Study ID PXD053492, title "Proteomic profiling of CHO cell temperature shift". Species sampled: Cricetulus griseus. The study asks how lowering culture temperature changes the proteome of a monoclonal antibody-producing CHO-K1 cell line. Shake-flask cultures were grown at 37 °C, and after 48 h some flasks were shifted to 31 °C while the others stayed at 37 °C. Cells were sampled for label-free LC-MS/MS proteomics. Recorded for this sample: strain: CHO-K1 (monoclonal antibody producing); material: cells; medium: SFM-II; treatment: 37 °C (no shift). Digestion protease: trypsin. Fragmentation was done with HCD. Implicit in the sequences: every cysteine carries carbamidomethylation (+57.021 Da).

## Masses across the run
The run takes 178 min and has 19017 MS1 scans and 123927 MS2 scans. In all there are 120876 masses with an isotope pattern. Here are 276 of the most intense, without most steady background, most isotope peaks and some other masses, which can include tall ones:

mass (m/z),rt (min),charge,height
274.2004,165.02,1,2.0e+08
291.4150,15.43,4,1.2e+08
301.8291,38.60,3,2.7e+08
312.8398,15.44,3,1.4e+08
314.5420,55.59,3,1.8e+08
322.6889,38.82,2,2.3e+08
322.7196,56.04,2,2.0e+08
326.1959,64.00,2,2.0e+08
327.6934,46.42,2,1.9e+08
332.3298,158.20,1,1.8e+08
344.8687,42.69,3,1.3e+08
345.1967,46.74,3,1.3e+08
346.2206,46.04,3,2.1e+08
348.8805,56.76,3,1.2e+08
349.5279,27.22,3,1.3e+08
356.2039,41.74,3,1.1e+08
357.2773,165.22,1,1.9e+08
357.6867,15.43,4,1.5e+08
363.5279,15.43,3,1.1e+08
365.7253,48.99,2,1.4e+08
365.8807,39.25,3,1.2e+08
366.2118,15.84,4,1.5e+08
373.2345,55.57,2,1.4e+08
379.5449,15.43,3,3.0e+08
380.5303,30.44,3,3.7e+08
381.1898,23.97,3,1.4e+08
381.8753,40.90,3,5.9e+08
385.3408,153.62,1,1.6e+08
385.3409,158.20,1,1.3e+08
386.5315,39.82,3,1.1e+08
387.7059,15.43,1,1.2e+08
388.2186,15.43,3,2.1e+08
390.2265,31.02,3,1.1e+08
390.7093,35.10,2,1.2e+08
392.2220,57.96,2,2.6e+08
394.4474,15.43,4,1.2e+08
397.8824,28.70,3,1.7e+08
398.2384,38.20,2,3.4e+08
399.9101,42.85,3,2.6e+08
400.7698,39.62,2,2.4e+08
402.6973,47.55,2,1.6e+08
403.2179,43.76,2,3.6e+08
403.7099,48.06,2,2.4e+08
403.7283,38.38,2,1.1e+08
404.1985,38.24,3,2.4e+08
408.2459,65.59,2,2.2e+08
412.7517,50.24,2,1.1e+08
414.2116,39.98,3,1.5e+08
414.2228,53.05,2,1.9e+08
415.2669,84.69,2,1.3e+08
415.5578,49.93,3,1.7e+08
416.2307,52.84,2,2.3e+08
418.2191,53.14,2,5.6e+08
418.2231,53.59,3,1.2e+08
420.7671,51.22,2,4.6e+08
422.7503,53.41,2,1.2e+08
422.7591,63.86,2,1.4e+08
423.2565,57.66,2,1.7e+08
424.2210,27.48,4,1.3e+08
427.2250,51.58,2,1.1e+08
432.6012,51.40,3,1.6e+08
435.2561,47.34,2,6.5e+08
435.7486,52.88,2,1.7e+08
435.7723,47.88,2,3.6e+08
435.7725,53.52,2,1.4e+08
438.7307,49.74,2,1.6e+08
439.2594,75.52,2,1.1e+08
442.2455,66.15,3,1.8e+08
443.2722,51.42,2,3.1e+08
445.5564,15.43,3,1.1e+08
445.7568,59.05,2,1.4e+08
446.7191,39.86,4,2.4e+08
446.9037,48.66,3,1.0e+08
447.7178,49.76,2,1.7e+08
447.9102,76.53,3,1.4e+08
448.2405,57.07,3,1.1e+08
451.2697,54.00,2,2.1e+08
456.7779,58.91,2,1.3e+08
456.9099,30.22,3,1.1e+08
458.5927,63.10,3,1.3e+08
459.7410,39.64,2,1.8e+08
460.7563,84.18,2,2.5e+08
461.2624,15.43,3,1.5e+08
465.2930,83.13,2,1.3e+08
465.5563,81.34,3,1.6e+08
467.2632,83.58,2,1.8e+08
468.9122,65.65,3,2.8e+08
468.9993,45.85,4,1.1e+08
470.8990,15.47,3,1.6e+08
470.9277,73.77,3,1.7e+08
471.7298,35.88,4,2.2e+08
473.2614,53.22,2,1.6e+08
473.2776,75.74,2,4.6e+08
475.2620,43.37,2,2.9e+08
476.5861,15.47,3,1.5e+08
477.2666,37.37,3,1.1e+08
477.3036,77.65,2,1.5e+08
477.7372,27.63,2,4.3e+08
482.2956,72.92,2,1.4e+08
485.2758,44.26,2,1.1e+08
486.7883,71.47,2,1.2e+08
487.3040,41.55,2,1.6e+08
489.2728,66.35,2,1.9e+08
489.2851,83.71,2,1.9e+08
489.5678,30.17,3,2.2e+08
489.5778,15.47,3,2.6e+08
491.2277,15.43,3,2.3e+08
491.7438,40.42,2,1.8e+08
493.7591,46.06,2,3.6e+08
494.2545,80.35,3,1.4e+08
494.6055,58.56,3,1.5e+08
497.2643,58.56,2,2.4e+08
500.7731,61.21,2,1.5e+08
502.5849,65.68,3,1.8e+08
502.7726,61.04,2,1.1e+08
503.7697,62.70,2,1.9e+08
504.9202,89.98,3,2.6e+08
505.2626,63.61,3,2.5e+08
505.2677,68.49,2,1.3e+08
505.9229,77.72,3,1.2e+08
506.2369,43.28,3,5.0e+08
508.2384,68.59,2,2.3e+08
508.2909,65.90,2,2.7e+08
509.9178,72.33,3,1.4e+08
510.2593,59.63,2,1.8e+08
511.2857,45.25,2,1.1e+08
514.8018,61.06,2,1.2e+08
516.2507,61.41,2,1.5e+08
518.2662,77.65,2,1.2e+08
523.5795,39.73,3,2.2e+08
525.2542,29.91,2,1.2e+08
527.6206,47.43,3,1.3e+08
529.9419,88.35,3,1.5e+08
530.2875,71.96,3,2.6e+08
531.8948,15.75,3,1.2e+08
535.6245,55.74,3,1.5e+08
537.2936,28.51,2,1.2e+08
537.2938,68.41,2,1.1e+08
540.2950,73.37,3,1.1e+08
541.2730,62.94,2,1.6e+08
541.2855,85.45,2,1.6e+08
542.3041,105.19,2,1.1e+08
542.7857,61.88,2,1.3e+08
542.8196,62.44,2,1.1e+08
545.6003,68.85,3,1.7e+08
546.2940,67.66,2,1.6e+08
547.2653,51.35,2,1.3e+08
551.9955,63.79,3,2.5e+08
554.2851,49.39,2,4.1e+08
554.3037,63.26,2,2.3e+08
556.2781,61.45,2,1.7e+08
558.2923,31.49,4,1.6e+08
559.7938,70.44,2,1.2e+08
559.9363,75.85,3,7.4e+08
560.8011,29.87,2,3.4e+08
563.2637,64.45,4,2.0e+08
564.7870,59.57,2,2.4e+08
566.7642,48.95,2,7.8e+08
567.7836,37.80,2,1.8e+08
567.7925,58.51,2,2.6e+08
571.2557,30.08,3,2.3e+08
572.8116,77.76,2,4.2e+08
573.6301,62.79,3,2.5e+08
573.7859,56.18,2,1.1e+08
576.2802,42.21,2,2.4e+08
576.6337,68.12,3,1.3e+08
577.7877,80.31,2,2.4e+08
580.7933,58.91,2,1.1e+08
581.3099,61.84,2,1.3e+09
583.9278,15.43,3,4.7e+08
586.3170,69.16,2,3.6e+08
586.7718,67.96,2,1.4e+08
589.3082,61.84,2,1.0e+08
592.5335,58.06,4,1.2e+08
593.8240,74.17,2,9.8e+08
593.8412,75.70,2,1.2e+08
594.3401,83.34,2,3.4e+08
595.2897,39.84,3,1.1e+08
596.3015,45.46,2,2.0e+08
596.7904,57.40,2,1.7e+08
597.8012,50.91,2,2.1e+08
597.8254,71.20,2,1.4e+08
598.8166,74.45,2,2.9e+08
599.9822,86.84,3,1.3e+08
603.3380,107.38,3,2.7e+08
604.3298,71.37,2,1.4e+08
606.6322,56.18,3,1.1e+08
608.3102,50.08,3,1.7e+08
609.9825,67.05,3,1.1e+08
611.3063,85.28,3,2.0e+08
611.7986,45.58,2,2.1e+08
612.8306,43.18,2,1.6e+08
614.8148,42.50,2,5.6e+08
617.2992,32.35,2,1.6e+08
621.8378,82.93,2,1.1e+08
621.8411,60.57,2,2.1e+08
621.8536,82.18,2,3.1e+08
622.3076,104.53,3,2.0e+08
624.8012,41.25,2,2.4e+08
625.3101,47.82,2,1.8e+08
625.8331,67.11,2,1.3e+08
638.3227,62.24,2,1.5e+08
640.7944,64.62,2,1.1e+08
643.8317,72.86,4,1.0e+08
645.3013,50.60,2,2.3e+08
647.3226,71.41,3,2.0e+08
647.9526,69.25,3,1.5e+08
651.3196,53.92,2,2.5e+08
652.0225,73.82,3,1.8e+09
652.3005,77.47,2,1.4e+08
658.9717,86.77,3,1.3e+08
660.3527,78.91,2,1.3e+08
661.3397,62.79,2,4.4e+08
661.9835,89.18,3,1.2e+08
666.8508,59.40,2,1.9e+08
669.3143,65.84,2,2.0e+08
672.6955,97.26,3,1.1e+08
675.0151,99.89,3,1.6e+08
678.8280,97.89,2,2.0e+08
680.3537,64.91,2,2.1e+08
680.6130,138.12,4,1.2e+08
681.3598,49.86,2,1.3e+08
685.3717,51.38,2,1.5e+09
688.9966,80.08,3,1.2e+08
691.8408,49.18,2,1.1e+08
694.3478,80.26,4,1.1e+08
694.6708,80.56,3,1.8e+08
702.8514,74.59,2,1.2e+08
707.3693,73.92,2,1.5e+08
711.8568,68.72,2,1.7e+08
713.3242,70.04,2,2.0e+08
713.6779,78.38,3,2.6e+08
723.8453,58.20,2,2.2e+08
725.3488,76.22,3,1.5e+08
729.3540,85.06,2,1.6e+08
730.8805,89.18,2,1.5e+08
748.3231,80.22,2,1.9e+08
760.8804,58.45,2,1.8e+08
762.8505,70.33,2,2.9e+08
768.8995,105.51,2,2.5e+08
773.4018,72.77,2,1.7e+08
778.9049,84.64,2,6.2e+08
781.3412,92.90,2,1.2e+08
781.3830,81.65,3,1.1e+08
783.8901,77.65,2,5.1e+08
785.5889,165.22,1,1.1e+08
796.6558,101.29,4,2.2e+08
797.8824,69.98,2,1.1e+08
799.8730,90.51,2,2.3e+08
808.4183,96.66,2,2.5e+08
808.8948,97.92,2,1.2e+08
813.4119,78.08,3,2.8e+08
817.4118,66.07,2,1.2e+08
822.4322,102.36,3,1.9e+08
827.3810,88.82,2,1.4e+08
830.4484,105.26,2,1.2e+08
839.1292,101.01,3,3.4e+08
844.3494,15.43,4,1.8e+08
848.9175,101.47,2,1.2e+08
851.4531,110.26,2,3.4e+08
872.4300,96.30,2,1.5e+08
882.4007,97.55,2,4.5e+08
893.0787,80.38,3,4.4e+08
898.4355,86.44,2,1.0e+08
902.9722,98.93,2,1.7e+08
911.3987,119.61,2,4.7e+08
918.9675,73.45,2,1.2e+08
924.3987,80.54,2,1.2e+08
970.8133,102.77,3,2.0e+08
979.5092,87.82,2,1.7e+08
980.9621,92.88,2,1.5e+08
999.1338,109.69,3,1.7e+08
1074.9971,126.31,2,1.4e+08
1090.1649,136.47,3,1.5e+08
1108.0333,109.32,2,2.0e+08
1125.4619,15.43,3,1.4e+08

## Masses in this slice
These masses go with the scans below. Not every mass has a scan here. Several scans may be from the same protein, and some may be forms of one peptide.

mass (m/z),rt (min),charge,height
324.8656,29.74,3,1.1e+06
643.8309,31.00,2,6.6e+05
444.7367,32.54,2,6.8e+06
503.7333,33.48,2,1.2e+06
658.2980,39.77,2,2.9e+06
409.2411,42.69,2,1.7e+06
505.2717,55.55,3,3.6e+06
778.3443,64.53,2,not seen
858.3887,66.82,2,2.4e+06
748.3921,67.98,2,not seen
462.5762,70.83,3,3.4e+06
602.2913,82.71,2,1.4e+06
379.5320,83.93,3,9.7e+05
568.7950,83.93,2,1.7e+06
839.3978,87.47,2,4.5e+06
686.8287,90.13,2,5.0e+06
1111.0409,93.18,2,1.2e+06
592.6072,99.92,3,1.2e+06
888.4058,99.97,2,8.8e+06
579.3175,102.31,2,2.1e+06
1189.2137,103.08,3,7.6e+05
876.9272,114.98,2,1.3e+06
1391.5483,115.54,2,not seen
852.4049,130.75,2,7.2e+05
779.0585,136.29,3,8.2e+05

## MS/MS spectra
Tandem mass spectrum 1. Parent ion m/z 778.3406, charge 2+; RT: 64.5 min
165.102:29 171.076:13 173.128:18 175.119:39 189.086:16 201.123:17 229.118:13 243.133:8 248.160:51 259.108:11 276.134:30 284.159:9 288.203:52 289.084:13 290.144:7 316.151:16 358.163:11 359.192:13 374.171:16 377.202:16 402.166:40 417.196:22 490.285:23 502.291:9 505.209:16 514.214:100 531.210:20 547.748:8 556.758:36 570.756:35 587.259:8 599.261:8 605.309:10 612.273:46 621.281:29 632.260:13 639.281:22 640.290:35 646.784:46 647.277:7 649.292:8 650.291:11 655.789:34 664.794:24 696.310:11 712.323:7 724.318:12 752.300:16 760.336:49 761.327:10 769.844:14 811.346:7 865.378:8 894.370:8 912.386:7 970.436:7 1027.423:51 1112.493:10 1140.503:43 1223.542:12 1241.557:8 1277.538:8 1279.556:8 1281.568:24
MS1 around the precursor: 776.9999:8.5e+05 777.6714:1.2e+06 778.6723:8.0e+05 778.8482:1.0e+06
Match: unassigned

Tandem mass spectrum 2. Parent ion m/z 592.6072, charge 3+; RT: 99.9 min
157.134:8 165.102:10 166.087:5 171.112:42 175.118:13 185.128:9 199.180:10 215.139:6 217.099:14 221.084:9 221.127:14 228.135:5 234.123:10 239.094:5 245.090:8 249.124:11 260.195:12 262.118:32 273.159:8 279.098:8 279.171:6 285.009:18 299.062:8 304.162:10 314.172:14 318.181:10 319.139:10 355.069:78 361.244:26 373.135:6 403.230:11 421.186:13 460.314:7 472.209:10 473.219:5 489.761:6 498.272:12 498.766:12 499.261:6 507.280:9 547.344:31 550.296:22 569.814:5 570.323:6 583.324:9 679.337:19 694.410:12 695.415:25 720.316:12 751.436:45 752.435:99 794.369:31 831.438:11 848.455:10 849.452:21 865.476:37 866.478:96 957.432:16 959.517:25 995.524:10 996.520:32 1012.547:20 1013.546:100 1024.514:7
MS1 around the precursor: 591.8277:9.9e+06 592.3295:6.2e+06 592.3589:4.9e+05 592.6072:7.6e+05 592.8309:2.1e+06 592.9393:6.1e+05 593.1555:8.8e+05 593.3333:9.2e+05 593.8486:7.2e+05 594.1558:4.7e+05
Match: TFVQEDVYDEFVER
How sure: probable, 90%
Could also be: n/a
Protein: aldehyde dehydrogenase (NAD(+)) (H671_4g11405, A0A061IA65)
Peak labels: 175.118 y1, 221.127 a2, 249.124 b2, 304.162 y2, 403.230 y3, 550.296 y4, 679.337 y5, 720.316 b6, 794.369 y6, 957.432 y7
Likely interfering peptide: GIFNGFSVTLK, charge 2, m/z 591.83; its peaks: 171.112 b2, 260.195 y2, 318.181 b3, 361.244 y3, 460.314 y4, 547.344 y5, 694.410 y6, 751.436 y7, 865.476 y8, 1012.547 y9

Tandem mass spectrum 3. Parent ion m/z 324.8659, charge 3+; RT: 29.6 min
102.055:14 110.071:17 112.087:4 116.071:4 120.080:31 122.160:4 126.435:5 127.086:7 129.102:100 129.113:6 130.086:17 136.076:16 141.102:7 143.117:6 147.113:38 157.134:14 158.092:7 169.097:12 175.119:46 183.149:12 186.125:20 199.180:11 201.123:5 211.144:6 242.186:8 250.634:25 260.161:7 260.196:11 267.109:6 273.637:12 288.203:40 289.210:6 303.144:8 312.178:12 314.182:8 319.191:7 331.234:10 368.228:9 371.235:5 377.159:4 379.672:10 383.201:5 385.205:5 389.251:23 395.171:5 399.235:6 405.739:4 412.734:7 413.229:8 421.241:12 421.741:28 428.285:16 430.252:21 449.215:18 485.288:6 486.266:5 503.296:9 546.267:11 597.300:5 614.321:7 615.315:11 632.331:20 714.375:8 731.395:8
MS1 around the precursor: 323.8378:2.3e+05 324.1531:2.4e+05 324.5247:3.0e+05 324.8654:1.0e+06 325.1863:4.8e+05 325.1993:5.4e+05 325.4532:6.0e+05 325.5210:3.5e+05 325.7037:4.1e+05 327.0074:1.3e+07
Match: LKVENTIR
How sure: confident, 99%
Could also be: n/a
Protein: RNA polymerase-associated protein LEO1 (I79_000125, G3GRH6)
Peak labels: 102.055 imm(E), 112.087 imm(R-NH3), 129.113 imm(R), 158.092 y1-NH3, 175.119 y1, 186.125 y3-H2O++, 242.186 b2, 288.203 y2, 319.191 precursor-NH3+++, 389.251 y3, 421.741 y7-NH3++, 430.252 y7++, 486.266 y4-NH3, 503.296 y4, 614.321 y5-H2O, 615.315 y5-NH3, 632.331 y5, 714.375 y6-NH3

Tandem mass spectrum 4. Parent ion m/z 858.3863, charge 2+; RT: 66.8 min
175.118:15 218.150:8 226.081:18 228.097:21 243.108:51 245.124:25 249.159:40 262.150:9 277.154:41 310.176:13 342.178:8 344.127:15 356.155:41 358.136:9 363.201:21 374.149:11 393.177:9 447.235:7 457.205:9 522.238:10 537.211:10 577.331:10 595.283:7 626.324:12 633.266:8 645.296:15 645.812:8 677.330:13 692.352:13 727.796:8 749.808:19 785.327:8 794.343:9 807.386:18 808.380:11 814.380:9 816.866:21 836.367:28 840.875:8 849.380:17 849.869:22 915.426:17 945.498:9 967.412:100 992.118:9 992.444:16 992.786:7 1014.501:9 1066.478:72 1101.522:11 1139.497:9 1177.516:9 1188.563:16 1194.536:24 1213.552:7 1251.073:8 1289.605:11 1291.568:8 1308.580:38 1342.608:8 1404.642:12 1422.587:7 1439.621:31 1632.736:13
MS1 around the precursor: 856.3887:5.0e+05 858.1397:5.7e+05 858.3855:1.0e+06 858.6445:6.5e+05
Match: IYMNQVCDDTITSR
How sure: confident, 99%
Could also be: n/a
Protein: Armadillo repeat-containing X-linked protein 3 (Armcx3, G3ID11)
Peak labels: 175.118 y1, 243.108 int NQ, 245.124 y2-NH3, 249.159 a2, 262.150 y2, 277.154 b2, 342.178 int NQV, 363.201 y3, 374.149 int MNQ, 522.238 b4, 537.211 int YMNQ, 577.331 y5, 633.266 b5-NH3, 692.352 y6, 807.386 y7, 849.380 precursor-H2O++, 849.869 precursor-NH3++, 967.412 y8, 1066.478 y9, 1177.516 y10-NH3, 1194.536 y10, 1291.568 y11-NH3, 1308.580 y11, 1422.587 y12-NH3, 1439.621 y12

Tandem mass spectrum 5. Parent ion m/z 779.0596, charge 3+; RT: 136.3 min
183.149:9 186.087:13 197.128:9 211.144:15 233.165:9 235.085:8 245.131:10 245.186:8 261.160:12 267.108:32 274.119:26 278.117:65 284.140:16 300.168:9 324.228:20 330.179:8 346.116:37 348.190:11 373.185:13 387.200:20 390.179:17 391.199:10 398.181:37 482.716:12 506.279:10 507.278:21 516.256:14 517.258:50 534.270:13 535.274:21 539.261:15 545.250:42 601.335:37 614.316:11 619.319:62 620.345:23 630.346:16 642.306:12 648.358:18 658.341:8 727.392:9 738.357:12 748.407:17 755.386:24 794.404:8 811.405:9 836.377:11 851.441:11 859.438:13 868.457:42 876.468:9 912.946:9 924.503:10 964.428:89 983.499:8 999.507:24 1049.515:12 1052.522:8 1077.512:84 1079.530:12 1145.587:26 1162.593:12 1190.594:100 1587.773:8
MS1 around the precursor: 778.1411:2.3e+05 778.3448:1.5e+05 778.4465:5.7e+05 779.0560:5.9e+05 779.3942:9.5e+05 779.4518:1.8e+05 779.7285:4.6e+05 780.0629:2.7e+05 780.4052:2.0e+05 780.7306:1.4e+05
Match: HEPVGVCGQIIPWNFPLLMQ
How sure: confident, 99%
Could also be: n/a
Protein: aldehyde dehydrogenase (NAD(+)) (H671_4g11405, A0A061IA65)
Peak labels: 183.149 int IP-CO, 186.087 int GQ, 197.128 int PV, 211.144 int IP, 245.131 int LM, 267.108 b2, 278.117 y2, 284.140 int PW, 324.228 int IIP, 346.116 int CGQ, 390.179 b7++, 391.199 y3, 398.181 int PWN, 482.716 b9++, 539.261 b10++, 545.250 int PWNF, 601.335 y5, 619.319 b6, 642.306 int PWNFP, 748.407 y6, 755.386 int PWNFPL, 836.377 b8, 964.428 b9, 1049.515 a10, 1077.512 b10, 1145.587 y9, 1190.594 b11, 1587.773 b14

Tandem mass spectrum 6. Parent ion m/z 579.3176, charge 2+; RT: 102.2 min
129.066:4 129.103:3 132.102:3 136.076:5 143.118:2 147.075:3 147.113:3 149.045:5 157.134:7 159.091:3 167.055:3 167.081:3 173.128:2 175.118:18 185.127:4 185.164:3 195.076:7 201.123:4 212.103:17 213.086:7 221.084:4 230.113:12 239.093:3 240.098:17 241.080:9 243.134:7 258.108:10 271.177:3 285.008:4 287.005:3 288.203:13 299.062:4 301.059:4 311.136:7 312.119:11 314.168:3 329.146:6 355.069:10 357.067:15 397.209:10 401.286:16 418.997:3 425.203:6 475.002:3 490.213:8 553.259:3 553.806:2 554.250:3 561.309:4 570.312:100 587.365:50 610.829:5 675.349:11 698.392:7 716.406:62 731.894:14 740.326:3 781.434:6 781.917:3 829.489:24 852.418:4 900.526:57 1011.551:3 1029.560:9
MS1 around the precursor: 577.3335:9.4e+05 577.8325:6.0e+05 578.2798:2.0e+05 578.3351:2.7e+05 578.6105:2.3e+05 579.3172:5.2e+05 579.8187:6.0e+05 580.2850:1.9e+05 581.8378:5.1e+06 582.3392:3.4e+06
Match: QEALEWLLR
How sure: confident, 99%
Could also be: n/a
Protein: Xaa-Pro aminopeptidase 1 (Xpnpep1, A0A8C2MYB7)
Peak labels: 157.134 int AL-CO, 159.091 imm(W), 175.118 y1, 185.127 int AL, 230.113 a2, 240.098 b2-H2O, 241.080 b2-NH3, 243.134 int LE, 258.108 b2, 271.177 y2-NH3, 288.203 y2, 311.136 b3-H2O, 312.119 b3-NH3, 314.168 int EAL, 329.146 b3, 401.286 y3, 425.203 b4-NH3, 553.259 b5-H2O, 554.250 b5-NH3, 570.312 precursor-H2O++, 587.365 y4, 698.392 y5-H2O, 716.406 y5, 740.326 b6-NH3, 829.489 y6, 852.418 b7-H2O, 900.526 y7, 1011.551 y8-H2O, 1029.560 y8

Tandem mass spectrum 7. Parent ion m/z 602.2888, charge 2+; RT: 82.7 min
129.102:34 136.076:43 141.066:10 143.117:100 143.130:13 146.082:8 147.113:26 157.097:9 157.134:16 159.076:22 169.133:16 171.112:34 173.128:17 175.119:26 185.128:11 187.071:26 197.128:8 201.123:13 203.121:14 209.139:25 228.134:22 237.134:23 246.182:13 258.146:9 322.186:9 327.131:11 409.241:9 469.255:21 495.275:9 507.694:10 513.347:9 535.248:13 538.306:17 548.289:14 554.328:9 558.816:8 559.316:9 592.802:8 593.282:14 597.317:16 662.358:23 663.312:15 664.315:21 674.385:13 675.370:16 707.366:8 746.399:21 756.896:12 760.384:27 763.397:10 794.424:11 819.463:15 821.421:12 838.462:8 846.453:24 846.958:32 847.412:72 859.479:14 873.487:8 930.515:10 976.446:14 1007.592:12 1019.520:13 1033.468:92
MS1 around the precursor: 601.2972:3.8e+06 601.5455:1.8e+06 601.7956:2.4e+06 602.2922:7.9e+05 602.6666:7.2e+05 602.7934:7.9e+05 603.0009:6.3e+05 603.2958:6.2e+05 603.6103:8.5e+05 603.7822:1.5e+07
Match: GLGESYQFFR
How sure: confident, 99%
Could also be: n/a
Protein: Dipeptidyl peptidase 2 (Dpp7, G3IN86)
Peak labels: 136.076 imm(Y), 143.117 a2, 171.112 b2, 175.119 y1, 228.134 b3, 322.186 y2, 469.255 y3, 593.282 precursor-H2O++, 597.317 y4, 760.384 y5, 847.412 y6, 976.446 y7, 1033.468 y8

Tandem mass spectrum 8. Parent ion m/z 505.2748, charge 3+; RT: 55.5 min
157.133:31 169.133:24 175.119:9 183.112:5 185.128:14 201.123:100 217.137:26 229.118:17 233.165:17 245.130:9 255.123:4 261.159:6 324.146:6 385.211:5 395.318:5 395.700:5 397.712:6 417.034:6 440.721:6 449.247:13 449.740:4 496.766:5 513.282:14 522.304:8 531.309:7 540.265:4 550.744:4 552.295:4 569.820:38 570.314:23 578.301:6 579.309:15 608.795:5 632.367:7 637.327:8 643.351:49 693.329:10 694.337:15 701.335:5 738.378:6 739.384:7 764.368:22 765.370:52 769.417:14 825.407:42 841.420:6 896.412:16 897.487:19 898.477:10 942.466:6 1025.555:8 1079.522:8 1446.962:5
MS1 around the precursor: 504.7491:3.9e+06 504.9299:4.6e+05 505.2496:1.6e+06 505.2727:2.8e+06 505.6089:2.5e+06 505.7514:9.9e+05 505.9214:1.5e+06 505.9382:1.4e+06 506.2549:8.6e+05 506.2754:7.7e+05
Match: DLFLQGAHDTIRK
How sure: confident, 99%
Could also be: n/a
Protein: Dipeptidyl peptidase 2 (Dpp7, G3IN86)
Peak labels: 201.123 a2, 229.118 b2, 449.247 y8++, 513.282 y9++, 569.820 y10++, 632.367 y5, 643.351 y11++, 769.417 y6, 897.487 y8, 1025.555 y9

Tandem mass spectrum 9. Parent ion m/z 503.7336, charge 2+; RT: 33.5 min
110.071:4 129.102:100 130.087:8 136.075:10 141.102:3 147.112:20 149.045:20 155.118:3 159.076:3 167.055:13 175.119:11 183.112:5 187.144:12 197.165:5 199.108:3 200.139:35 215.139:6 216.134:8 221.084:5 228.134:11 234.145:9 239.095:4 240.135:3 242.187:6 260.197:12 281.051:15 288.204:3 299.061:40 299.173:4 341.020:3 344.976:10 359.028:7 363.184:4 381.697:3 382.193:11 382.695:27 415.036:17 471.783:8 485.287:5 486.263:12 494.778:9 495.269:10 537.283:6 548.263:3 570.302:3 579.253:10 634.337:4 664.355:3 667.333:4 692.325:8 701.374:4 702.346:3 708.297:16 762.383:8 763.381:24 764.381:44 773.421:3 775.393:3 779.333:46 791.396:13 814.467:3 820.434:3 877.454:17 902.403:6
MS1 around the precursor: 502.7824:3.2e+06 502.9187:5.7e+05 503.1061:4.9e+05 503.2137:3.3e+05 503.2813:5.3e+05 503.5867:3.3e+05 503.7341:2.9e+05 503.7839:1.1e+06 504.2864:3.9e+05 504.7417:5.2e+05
Match: NLAESEGMR
How sure: confident, 99%
Could also be: n/a
Protein: Xaa-Pro aminopeptidase 1 (Xpnpep1, A0A8C2MYB7)
Peak labels: 175.119 y1, 200.139 a2, 228.134 b2, 299.173 b3, 363.184 y3, 579.253 y5, 708.297 y6, 779.333 y7

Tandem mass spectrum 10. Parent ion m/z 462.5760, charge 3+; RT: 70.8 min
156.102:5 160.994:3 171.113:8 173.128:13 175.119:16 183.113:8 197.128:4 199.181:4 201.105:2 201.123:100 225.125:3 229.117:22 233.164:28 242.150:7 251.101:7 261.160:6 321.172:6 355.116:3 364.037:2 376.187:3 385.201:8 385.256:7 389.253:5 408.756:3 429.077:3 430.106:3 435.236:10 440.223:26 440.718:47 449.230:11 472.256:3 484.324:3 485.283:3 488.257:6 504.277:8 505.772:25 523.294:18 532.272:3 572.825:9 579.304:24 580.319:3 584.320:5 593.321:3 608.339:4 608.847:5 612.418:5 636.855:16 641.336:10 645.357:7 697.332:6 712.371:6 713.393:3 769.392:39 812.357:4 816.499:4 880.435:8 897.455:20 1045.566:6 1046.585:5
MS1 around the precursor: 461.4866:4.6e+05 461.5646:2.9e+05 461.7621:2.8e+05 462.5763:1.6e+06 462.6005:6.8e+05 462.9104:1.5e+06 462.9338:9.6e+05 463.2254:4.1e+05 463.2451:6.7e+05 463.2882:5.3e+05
Relative to scan 8, this peptide measures about 128.10 Da lighter. The peaks in common include scan 8's b2. Moved by the same mass, divided by the ion's charge: scan 8's y5 to 504.277 (y4 here), y6 to 641.336 (y5 here), y8 to 769.392 (y7 here), y8++ to 385.201 (y7++ here), y9 to 897.455 (y8 here).
Match: DLFLQGAHDTIR
How sure: confident, 99%
Could also be: n/a
Protein: Dipeptidyl peptidase 2 (Dpp7, G3IN86)
Peak labels: 175.119 y1, 201.123 a2, 229.117 b2, 233.164 int LF-CO, 242.150 int LQ, 261.160 int LF, 321.172 y5++, 376.187 b3, 385.201 y7++, 389.253 y3, 440.223 y8-H2O++, 440.718 y8-NH3++, 449.230 y8++, 504.277 y4, 505.772 y9++, 579.304 y10++, 641.336 y5, 712.371 y6, 769.392 y7, 880.435 y8-NH3, 897.455 y8

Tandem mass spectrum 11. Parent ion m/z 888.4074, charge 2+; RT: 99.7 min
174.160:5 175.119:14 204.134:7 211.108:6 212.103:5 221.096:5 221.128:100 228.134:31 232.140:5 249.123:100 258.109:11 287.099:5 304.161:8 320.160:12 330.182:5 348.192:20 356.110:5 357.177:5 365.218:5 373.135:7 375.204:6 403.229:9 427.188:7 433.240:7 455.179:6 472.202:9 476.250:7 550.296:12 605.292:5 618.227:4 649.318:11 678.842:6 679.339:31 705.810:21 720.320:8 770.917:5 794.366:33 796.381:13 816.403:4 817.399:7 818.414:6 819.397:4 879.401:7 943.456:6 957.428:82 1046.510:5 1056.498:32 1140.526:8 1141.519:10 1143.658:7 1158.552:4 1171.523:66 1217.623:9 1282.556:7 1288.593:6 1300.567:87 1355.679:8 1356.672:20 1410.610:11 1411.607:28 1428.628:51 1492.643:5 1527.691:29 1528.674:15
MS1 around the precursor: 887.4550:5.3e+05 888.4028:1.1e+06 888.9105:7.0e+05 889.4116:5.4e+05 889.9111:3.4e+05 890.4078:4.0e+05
The same neutral mass as scan 2, at another charge and at about the same time. Recurring here: scan 2's b6, y1, y2, y3, y4, y5, y6 and y7.
Match: TFVQEDVYDEFVER
How sure: confident, 99%
Could also be: n/a
Protein: aldehyde dehydrogenase (NAD(+)) (H671_4g11405, A0A061IA65)
Peak labels: 175.119 y1, 221.128 a2, 228.134 int VQ, 249.123 b2, 258.109 int QE, 304.161 y2, 330.182 b3-H2O, 348.192 b3, 357.177 int VQE, 373.135 int QED, 375.204 int FVQ, 403.229 y3, 472.202 int VQED, 476.250 b4, 550.296 y4, 605.292 b5, 679.339 y5, 705.810 y11-H2O++, 720.320 b6, 794.366 y6, 879.401 precursor-H2O++, 957.428 y7, 1056.498 y8, 1171.523 y9, 1282.556 y10-H2O, 1300.567 y10, 1410.610 y11-H2O, 1411.607 y11-NH3, 1428.628 y11, 1527.691 y12

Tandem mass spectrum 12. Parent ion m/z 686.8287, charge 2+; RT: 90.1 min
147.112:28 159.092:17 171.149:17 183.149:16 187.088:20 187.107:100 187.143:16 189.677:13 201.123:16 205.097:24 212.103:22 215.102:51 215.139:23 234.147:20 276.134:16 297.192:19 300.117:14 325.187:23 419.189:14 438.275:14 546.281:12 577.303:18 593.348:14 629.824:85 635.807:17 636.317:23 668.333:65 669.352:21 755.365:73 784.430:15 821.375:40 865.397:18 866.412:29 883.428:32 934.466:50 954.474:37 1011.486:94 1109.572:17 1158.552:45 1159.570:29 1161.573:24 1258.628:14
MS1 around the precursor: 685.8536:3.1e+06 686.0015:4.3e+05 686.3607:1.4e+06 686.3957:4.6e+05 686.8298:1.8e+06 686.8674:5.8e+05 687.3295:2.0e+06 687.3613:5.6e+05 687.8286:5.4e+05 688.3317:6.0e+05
Match: DVFGAQSPFGGYK
How sure: confident, 99%
Could also be: n/a
Protein: aldehyde dehydrogenase (NAD(+)) (H671_4g11405, A0A061IA65)
Peak labels: 147.112 y1, 187.107 a2, 205.097 int FG, 215.102 b2, 276.134 int FGA, 419.189 b4, 668.333 y6, 755.365 y7, 866.412 y8-NH3, 883.428 y8, 954.474 y9, 1011.486 y10, 1158.552 y11

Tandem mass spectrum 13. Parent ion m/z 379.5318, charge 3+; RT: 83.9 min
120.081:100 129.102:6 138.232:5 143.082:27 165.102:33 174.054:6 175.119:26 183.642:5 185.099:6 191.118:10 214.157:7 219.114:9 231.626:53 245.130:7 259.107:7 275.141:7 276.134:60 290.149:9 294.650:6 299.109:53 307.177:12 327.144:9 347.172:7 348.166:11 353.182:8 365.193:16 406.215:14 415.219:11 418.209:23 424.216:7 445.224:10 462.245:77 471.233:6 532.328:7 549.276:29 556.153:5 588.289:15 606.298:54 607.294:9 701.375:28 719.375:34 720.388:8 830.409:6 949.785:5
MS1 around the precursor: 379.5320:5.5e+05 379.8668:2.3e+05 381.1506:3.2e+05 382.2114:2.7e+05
Match: AAFQLGSPW[Trp->Kynurenin]R
How sure: probable, 90%
Could also be: n/a
Protein: aldehyde dehydrogenase (NAD(+)) (H671_4g11405, A0A061IA65)
Peak labels: 120.081 imm(F), 143.082 b2, 175.119 y1, 191.118 int AF-CO, 219.114 int AF, 231.626 y3++, 275.141 y4++, 276.134 int FQ, 290.149 b3, 294.650 y5-H2O++, 347.172 int AFQ, 348.166 y2-NH3, 365.193 y2, 415.219 y7-H2O++, 418.209 b4, 445.224 y3-NH3, 462.245 y3, 549.276 y4, 588.289 y5-H2O, 606.298 y5, 701.375 y6-H2O, 719.375 y6, 830.409 y7-NH3

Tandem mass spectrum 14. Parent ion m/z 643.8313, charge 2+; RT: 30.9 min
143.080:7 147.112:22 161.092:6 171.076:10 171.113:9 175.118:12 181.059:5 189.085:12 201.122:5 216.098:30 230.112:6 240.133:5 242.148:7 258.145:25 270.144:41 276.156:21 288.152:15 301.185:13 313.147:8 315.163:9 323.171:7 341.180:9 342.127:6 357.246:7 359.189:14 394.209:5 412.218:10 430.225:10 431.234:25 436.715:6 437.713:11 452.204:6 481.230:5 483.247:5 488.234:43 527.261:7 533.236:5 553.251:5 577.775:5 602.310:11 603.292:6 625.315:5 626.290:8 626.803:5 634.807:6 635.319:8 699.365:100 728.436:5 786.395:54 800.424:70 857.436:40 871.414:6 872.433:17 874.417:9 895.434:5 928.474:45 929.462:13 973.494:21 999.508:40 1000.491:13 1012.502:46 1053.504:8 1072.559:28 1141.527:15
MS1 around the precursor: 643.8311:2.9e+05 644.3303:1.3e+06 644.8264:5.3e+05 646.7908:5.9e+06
Match: STVAAASPPQETK
How sure: probable, 95%
Could also be: STVAAASPPQTEK (unlikely, 5%)
The order of two neighbouring residues is in doubt.
Protein: aldehyde dehydrogenase (NAD(+)) (H671_4g11405, A0A061IA65)
Peak labels for the leading candidate: 143.080 int AA, 147.112 y1, 161.092 a2, 171.076 b2-H2O, 171.113 int VA, 189.085 b2, 201.122 int TV, 230.112 int AAS, 242.148 int VAA, 270.144 b3-H2O, 288.152 b3, 323.171 int PPQ, 341.180 b4-H2O, 359.189 b4, 412.218 b5-H2O, 430.225 b5, 483.247 b6-H2O, 488.234 y4-NH3, 602.310 y5, 635.319 precursor-NH3++, 699.365 y6, 786.395 y7, 857.436 y8, 928.474 y9, 999.508 y10

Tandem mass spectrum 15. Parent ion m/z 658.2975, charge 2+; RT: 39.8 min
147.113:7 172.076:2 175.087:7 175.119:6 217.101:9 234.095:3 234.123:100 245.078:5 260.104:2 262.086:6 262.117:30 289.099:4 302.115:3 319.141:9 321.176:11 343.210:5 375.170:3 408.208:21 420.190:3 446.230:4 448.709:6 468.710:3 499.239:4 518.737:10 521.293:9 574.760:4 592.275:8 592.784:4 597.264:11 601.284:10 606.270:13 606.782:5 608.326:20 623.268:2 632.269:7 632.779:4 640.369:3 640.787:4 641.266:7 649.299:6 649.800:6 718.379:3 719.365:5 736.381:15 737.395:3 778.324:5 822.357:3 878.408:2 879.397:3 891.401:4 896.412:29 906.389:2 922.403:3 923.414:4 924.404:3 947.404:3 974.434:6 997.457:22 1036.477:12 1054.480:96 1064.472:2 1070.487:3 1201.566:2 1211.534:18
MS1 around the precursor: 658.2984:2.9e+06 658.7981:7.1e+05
Match: NFGTCQSLSSSK
How sure: confident, 99%
Could also be: n/a
Protein: Dipeptidyl peptidase 2 (Dpp7, G3IN86)
Peak labels: 147.113 y1, 234.123 a2, 262.086 int TC, 262.117 b2, 302.115 b3-NH3, 319.141 b3, 321.176 y3, 408.208 y4, 420.190 b4, 448.709 y8++, 499.239 y9++, 518.737 y10-H2O++, 521.293 y5, 592.275 y11-H2O++, 601.284 y11++, 608.326 y6, 649.299 precursor-H2O++, 649.800 precursor-NH3++, 718.379 y7-H2O, 719.365 y7-NH3, 736.381 y7, 878.408 y8-H2O, 879.397 y8-NH3, 896.412 y8, 997.457 y9, 1036.477 y10-H2O, 1054.480 y10, 1201.566 y11

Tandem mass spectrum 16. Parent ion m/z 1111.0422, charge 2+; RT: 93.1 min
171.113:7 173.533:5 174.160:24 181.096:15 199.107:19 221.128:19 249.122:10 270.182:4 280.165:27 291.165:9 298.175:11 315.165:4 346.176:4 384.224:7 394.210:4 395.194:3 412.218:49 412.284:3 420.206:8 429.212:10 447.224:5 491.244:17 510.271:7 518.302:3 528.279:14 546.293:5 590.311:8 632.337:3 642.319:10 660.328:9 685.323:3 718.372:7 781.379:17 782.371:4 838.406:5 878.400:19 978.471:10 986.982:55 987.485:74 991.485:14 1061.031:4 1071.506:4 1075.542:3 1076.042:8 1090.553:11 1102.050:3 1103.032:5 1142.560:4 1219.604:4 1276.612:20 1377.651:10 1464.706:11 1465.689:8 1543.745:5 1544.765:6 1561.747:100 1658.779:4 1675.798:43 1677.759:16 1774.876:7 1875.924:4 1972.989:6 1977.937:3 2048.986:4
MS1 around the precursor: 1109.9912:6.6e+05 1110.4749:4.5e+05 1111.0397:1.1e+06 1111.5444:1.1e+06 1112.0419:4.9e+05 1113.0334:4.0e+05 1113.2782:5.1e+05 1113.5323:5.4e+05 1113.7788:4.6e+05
Match: TFPTVNPSTGEVICQVAEGSK
How sure: confident, 99%
Could also be: n/a
Protein: aldehyde dehydrogenase (NAD(+)) (H671_4g11405, A0A061IA65)
Peak labels: 171.113 int VA, 181.096 int PT-H2O, 199.107 int PT, 221.128 a2, 249.122 b2, 280.165 int PTV-H2O, 291.165 y3, 298.175 int PTV, 315.165 int TVN, 346.176 b3, 412.218 int PTVN, 420.206 y4, 429.212 b4-H2O, 447.224 b4, 491.244 y5, 528.279 b5-H2O, 546.293 b5, 590.311 y6, 632.337 a6, 642.319 b6-H2O, 660.328 b6, 718.372 y7, 781.379 y15++, 838.406 y16++, 878.400 y8, 978.471 y19-NH3++, 986.982 y19++, 987.485 y19++ iso1, 991.485 y9, 1090.553 y10, 1102.050 precursor-H2O++, 1219.604 y11, 1276.612 y12, 1377.651 y13, 1464.706 y14, 1543.745 y15-H2O, 1561.747 y15, 1658.779 y16-NH3, 1675.798 y16, 1774.876 y17, 1875.924 y18, 1972.989 y19

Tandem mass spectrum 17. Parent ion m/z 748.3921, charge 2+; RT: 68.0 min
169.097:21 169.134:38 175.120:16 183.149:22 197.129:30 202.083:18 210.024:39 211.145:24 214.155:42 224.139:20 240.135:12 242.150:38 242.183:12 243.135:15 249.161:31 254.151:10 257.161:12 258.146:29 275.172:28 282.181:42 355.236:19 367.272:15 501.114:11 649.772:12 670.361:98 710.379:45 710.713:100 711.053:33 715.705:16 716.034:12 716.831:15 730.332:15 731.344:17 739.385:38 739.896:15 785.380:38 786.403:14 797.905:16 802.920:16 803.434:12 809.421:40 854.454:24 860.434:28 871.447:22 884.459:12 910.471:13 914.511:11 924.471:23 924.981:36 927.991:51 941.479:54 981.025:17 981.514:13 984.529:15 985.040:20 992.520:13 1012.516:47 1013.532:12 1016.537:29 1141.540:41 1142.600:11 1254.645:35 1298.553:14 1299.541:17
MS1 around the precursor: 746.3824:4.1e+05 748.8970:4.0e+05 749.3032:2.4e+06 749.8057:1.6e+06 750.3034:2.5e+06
Match: QLLEAGVDPNAVNR
How sure: confident, 99%
Could also be: n/a
Protein: Cyclin dependent kinase inhibitor 2B (LOC113833995, A0A8C2M2W4)
Peak labels: 175.120 y1, 214.155 a2, 224.139 b2-H2O, 242.150 b2, 355.236 b3, 670.361 y6, 739.385 precursor-H2O++, 785.380 y7, 884.459 y8, 941.479 y9, 1012.516 y10, 1254.645 y12

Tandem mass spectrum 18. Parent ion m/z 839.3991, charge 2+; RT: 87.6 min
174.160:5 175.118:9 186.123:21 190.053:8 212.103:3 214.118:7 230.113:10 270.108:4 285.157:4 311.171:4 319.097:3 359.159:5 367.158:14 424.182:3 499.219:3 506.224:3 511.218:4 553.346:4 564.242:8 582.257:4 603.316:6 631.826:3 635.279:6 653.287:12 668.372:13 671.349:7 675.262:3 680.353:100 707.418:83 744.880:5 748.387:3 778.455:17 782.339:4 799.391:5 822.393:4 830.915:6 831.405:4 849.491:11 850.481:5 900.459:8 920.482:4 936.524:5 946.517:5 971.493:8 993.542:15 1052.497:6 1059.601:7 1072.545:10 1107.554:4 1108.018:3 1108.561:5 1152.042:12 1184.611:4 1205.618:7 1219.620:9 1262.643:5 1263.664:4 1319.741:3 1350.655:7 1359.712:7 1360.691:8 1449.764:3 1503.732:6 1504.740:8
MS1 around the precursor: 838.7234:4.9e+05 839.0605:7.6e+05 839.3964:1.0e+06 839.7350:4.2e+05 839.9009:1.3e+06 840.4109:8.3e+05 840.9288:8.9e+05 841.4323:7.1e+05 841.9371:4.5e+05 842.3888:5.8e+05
Match: [Acetyl]-M[Oxidation]EPGPDGSAAPGPPAIR
How sure: confident, 99%
Could also be: n/a
Protein: Spermidine synthase (Srm, A0A8C2M5T6)
Peak labels: 175.118 y1, 190.053 b1, 212.103 int SAA-H2O, 230.113 int SAA, 270.108 int GPD, 319.097 b2, 367.158 int PGPD, 424.182 int PGPDG, 506.224 b5-CH4SO, 553.346 y5, 603.316 y13++, 631.826 y14++, 671.349 y15-H2O++, 680.353 y15++, 707.418 y7, 744.880 y16++, 778.455 y8, 849.491 y9, 936.524 y10, 993.542 y11, 1108.561 y12, 1205.618 y13, 1262.643 y14, 1359.712 y15

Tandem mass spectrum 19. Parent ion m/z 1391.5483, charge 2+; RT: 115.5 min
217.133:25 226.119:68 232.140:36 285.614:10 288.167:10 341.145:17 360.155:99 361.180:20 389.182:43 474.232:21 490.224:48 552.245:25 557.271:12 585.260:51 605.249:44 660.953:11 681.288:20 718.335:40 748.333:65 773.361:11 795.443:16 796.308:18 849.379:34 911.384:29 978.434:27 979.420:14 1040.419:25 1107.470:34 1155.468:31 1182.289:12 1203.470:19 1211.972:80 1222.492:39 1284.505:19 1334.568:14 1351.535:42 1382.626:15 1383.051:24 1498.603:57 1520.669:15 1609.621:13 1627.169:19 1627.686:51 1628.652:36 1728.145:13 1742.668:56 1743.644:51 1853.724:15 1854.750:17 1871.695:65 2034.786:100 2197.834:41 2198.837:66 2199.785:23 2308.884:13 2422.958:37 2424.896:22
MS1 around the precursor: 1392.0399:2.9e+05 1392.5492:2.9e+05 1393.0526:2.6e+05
Match: PFDPQYYEDEFEDEEMLDEEGR
How sure: confident, 99%
Could also be: n/a
Protein: RNA polymerase-associated protein LEO1 (I79_000125, G3GRH6)
Peak labels: 217.133 a2, 226.119 int PQ, 232.140 y2, 341.145 int DPQ, 360.155 b3, 361.180 y3, 389.182 int PQY, 490.224 y4, 552.245 int PQYY, 557.271 a5, 585.260 b5, 605.249 y5, 681.288 int PQYYE, 718.335 y6, 748.333 b6, 849.379 y7, 911.384 b7, 978.434 y8, 1040.419 b8, 1107.470 y9, 1155.468 b9, 1203.470 y19-NH3++, 1211.972 y19++, 1222.492 y10, 1284.505 b10, 1351.535 y11, 1383.051 precursor-NH3++, 1498.603 y12, 1609.621 y13-H2O, 1742.668 y14, 1853.724 y15-H2O, 1871.695 y15, 2034.786 y16, 2197.834 y17, 2198.837 y17 iso1, 2308.884 y18-NH3, 2422.958 y19

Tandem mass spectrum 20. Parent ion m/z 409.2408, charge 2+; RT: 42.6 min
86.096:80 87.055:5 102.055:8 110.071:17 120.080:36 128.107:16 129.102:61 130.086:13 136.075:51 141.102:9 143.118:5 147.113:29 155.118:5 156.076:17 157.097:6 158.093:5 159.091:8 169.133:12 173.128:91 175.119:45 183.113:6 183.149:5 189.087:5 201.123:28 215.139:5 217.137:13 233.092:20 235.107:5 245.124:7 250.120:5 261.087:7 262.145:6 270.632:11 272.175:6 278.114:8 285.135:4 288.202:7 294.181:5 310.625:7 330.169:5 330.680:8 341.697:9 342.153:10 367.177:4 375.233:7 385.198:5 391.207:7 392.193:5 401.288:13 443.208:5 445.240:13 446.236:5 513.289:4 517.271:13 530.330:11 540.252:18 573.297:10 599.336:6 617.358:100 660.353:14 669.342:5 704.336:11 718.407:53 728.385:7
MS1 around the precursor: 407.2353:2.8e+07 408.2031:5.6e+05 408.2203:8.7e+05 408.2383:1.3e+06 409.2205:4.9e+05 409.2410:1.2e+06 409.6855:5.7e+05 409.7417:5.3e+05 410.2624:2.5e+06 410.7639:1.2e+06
Match: VTSELLR
How sure: probable, 95%
Could also be: n/a
Protein: Xaa-Pro aminopeptidase 1 (Xpnpep1, A0A8C2MYB7)
Peak labels: 86.096 imm(L/I), 102.055 imm(E), 158.093 y1-NH3, 173.128 a2, 175.119 y1, 183.113 b2-H2O, 189.087 int TS, 201.123 b2, 288.202 y2, 401.288 y3, 530.330 y4, 617.358 y5, 718.407 y6

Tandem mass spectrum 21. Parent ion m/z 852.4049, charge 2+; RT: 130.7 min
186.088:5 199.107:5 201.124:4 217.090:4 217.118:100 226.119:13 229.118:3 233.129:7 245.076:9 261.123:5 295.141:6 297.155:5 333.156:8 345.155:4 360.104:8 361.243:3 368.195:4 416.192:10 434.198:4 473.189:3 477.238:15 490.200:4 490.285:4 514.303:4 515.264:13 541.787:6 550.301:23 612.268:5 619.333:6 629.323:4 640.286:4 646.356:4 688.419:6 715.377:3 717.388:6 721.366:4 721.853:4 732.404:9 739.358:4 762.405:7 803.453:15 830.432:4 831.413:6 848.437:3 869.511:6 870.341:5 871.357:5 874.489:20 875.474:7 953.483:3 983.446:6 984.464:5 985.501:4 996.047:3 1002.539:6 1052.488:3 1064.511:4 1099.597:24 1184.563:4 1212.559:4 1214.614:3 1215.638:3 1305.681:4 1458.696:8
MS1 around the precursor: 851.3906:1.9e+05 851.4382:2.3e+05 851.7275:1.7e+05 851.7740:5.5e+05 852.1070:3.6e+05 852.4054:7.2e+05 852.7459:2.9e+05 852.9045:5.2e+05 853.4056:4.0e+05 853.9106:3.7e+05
Match: NAFTVLAMTDYPYPT
How sure: confident, 99%
Could also be: n/a
Protein: Dipeptidyl peptidase 2 (Dpp7, G3IN86)
Peak labels: 186.088 b2, 199.107 y2-H2O, 217.118 y2, 333.156 b3, 416.192 b4-H2O, 434.198 b4, 477.238 y4, 515.264 b5-H2O, 629.323 b6-NH3, 640.286 y5, 646.356 b6, 717.388 b7, 830.432 b8-H2O, 831.413 b8-NH3, 848.437 b8, 1064.511 b10

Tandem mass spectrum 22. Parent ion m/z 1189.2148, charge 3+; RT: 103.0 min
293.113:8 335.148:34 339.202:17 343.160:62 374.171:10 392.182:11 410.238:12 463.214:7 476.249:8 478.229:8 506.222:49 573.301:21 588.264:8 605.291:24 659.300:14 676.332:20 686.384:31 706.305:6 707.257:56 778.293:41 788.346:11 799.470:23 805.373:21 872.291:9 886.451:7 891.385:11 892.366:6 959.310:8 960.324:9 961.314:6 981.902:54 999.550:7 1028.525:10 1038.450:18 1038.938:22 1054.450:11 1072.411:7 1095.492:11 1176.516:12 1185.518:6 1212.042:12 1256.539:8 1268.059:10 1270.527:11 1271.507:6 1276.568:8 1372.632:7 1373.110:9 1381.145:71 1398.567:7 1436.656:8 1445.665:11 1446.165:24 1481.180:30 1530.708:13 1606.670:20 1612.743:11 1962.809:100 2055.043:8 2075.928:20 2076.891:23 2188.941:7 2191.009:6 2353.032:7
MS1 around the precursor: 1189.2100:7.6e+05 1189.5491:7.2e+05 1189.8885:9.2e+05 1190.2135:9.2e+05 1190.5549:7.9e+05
Match: NVEYVAEPIQAYIIPSGDAHQSEYIAPCDCR
How sure: confident, 99%
Could also be: n/a
Protein: Xaa-Pro aminopeptidase 1 (Xpnpep1, A0A8C2MYB7)
Peak labels: 293.113 int EY, 335.148 y2, 339.202 int PIQ, 343.160 b3, 374.171 int VEY-H2O, 392.182 int VEY, 410.238 int PIQA, 476.249 int IQAY, 478.229 a4, 506.222 b4, 573.301 int PIQAY, 588.264 b5-NH3, 605.291 b5, 659.300 b6-NH3, 676.332 b6, 686.384 int PIQAYI, 707.257 y5, 778.293 y6, 788.346 b7-NH3, 805.373 b7, 891.385 y7, 981.902 y17++, 1038.450 y18++, 1054.450 y8, 1176.516 y20++, 1212.042 y21++, 1270.527 y10, 1372.632 y24-NH3++, 1381.145 y24++, 1398.567 y11, 1436.656 y25-H2O++, 1445.665 y25++, 1446.165 y25++ iso1, 1481.180 y26++, 1530.708 y27++, 1606.670 y13, 1962.809 y17, 2075.928 y18, 2188.941 y19

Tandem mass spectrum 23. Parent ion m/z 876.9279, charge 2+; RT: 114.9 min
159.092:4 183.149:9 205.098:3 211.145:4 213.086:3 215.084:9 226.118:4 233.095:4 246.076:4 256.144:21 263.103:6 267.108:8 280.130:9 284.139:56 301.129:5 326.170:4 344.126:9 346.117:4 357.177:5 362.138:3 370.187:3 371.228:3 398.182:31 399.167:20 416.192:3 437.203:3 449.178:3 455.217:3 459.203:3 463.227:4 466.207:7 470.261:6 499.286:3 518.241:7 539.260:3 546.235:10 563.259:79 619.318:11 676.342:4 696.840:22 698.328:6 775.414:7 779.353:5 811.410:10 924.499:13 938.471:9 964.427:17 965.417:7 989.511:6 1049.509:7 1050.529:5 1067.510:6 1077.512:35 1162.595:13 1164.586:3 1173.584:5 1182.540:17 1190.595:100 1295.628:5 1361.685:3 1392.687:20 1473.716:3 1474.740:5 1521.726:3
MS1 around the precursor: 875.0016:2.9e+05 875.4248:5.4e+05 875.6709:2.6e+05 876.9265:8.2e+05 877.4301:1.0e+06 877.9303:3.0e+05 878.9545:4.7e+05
Relative to scan 5, the neutral mass is about 582.32 Da lighter. The peaks in common include that scan's b2, b6, b9, b10, b10++ and b11. Moved by the same mass: scan 5's y9 to 563.259 (y4 here).
Match: HEPVGVCGQIIPWNF
How sure: confident, 99%
Could also be: n/a
Protein: aldehyde dehydrogenase (NAD(+)) (H671_4g11405, A0A061IA65)
Peak labels: 159.092 imm(W), 183.149 int IP-CO, 211.145 int IP, 256.144 int PW-CO, 263.103 y2-NH3, 267.108 b2, 280.130 y2, 284.139 int PW, 301.129 int WN, 326.170 int EPV, 346.117 int CGQ, 398.182 int PWN, 416.192 int VGVC, 449.178 y3-NH3, 459.203 int CGQI, 463.227 b4, 466.207 y3, 539.260 b10++, 546.235 y4-NH3, 563.259 y4, 619.318 b6, 676.342 y5, 779.353 b7, 964.427 b9, 1077.512 b10, 1162.595 a11, 1190.595 b11, 1473.716 b13

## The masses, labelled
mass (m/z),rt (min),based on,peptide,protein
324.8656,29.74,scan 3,LKVENTIR,RNA polymerase-associated protein LEO1 (G3GRH6)
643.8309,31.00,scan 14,STVAAASPPQETK,aldehyde dehydrogenase (NAD(+)) (A0A061IA65)
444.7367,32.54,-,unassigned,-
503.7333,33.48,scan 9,NLAESEGMR,Xpnpep1
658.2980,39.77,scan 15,NFGTCQSLSSSK,Dpp7
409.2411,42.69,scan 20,VTSELLR,Xpnpep1
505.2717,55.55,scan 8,DLFLQGAHDTIRK,Dpp7
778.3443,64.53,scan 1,unassigned,-
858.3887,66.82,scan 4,IYMNQVCDDTITSR,Armcx3
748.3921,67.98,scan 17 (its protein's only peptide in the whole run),QLLEAGVDPNAVNR,Cyclin dependent kinase inhibitor 2B (A0A8C2M2W4) (rests on one peptide)
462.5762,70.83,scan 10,DLFLQGAHDTIR,Dpp7
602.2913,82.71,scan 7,GLGESYQFFR,Dpp7
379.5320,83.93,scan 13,AAFQLGSPW[Trp->Kynurenin]R,aldehyde dehydrogenase (NAD(+)) (A0A061IA65)
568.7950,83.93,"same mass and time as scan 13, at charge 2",AAFQLGSPW[Trp->Kynurenin]R,aldehyde dehydrogenase (NAD(+)) (A0A061IA65)
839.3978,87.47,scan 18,[Acetyl]-M[Oxidation]EPGPDGSAAPGPPAIR,Srm
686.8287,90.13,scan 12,DVFGAQSPFGGYK,aldehyde dehydrogenase (NAD(+)) (A0A061IA65)
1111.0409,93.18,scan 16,TFPTVNPSTGEVICQVAEGSK,aldehyde dehydrogenase (NAD(+)) (A0A061IA65)
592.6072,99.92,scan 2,TFVQEDVYDEFVER,aldehyde dehydrogenase (NAD(+)) (A0A061IA65)
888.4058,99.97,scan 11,TFVQEDVYDEFVER,aldehyde dehydrogenase (NAD(+)) (A0A061IA65)
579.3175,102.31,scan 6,QEALEWLLR,Xpnpep1
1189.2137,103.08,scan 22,NVEYVAEPIQAYIIPSGDAHQSEYIAPCDCR,Xpnpep1
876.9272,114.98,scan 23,HEPVGVCGQIIPWNF,aldehyde dehydrogenase (NAD(+)) (A0A061IA65)
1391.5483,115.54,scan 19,PFDPQYYEDEFEDEEMLDEEGR,RNA polymerase-associated protein LEO1 (G3GRH6)
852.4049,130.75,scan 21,NAFTVLAMTDYPYPT,Dpp7
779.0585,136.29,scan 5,HEPVGVCGQIIPWNFPLLMQ,aldehyde dehydrogenase (NAD(+)) (A0A061IA65)

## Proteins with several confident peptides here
- Scans 2, 5, 11, 12, 13, 14, 16 and 23: 7 peptides of aldehyde dehydrogenase (NAD(+)) (H671_4g11405, A0A061IA65). These scans cover residues 637-649, 1002-1022, 1034-1043, 1122-1141, 1274-1287 and 1423-1435 of its 2661 residues.
- Scans 3 and 19: 2 peptides of RNA polymerase-associated protein LEO1 (I79_000125, G3GRH6). These scans cover residues 231-252 and 257-264 of its 760 residues.
- Scans 6, 9, 20 and 22: 4 peptides of Xaa-Pro aminopeptidase 1 (Xpnpep1, A0A8C2MYB7). These scans cover residues 53-59, 67-97, 371-379 and 654-662 of its 671 residues.
- Scans 7, 8, 10, 15 and 21: 5 peptides of Dipeptidyl peptidase 2 (Dpp7, G3IN86). These scans cover residues 204-213, 239-263 and 274-288 of its 506 residues.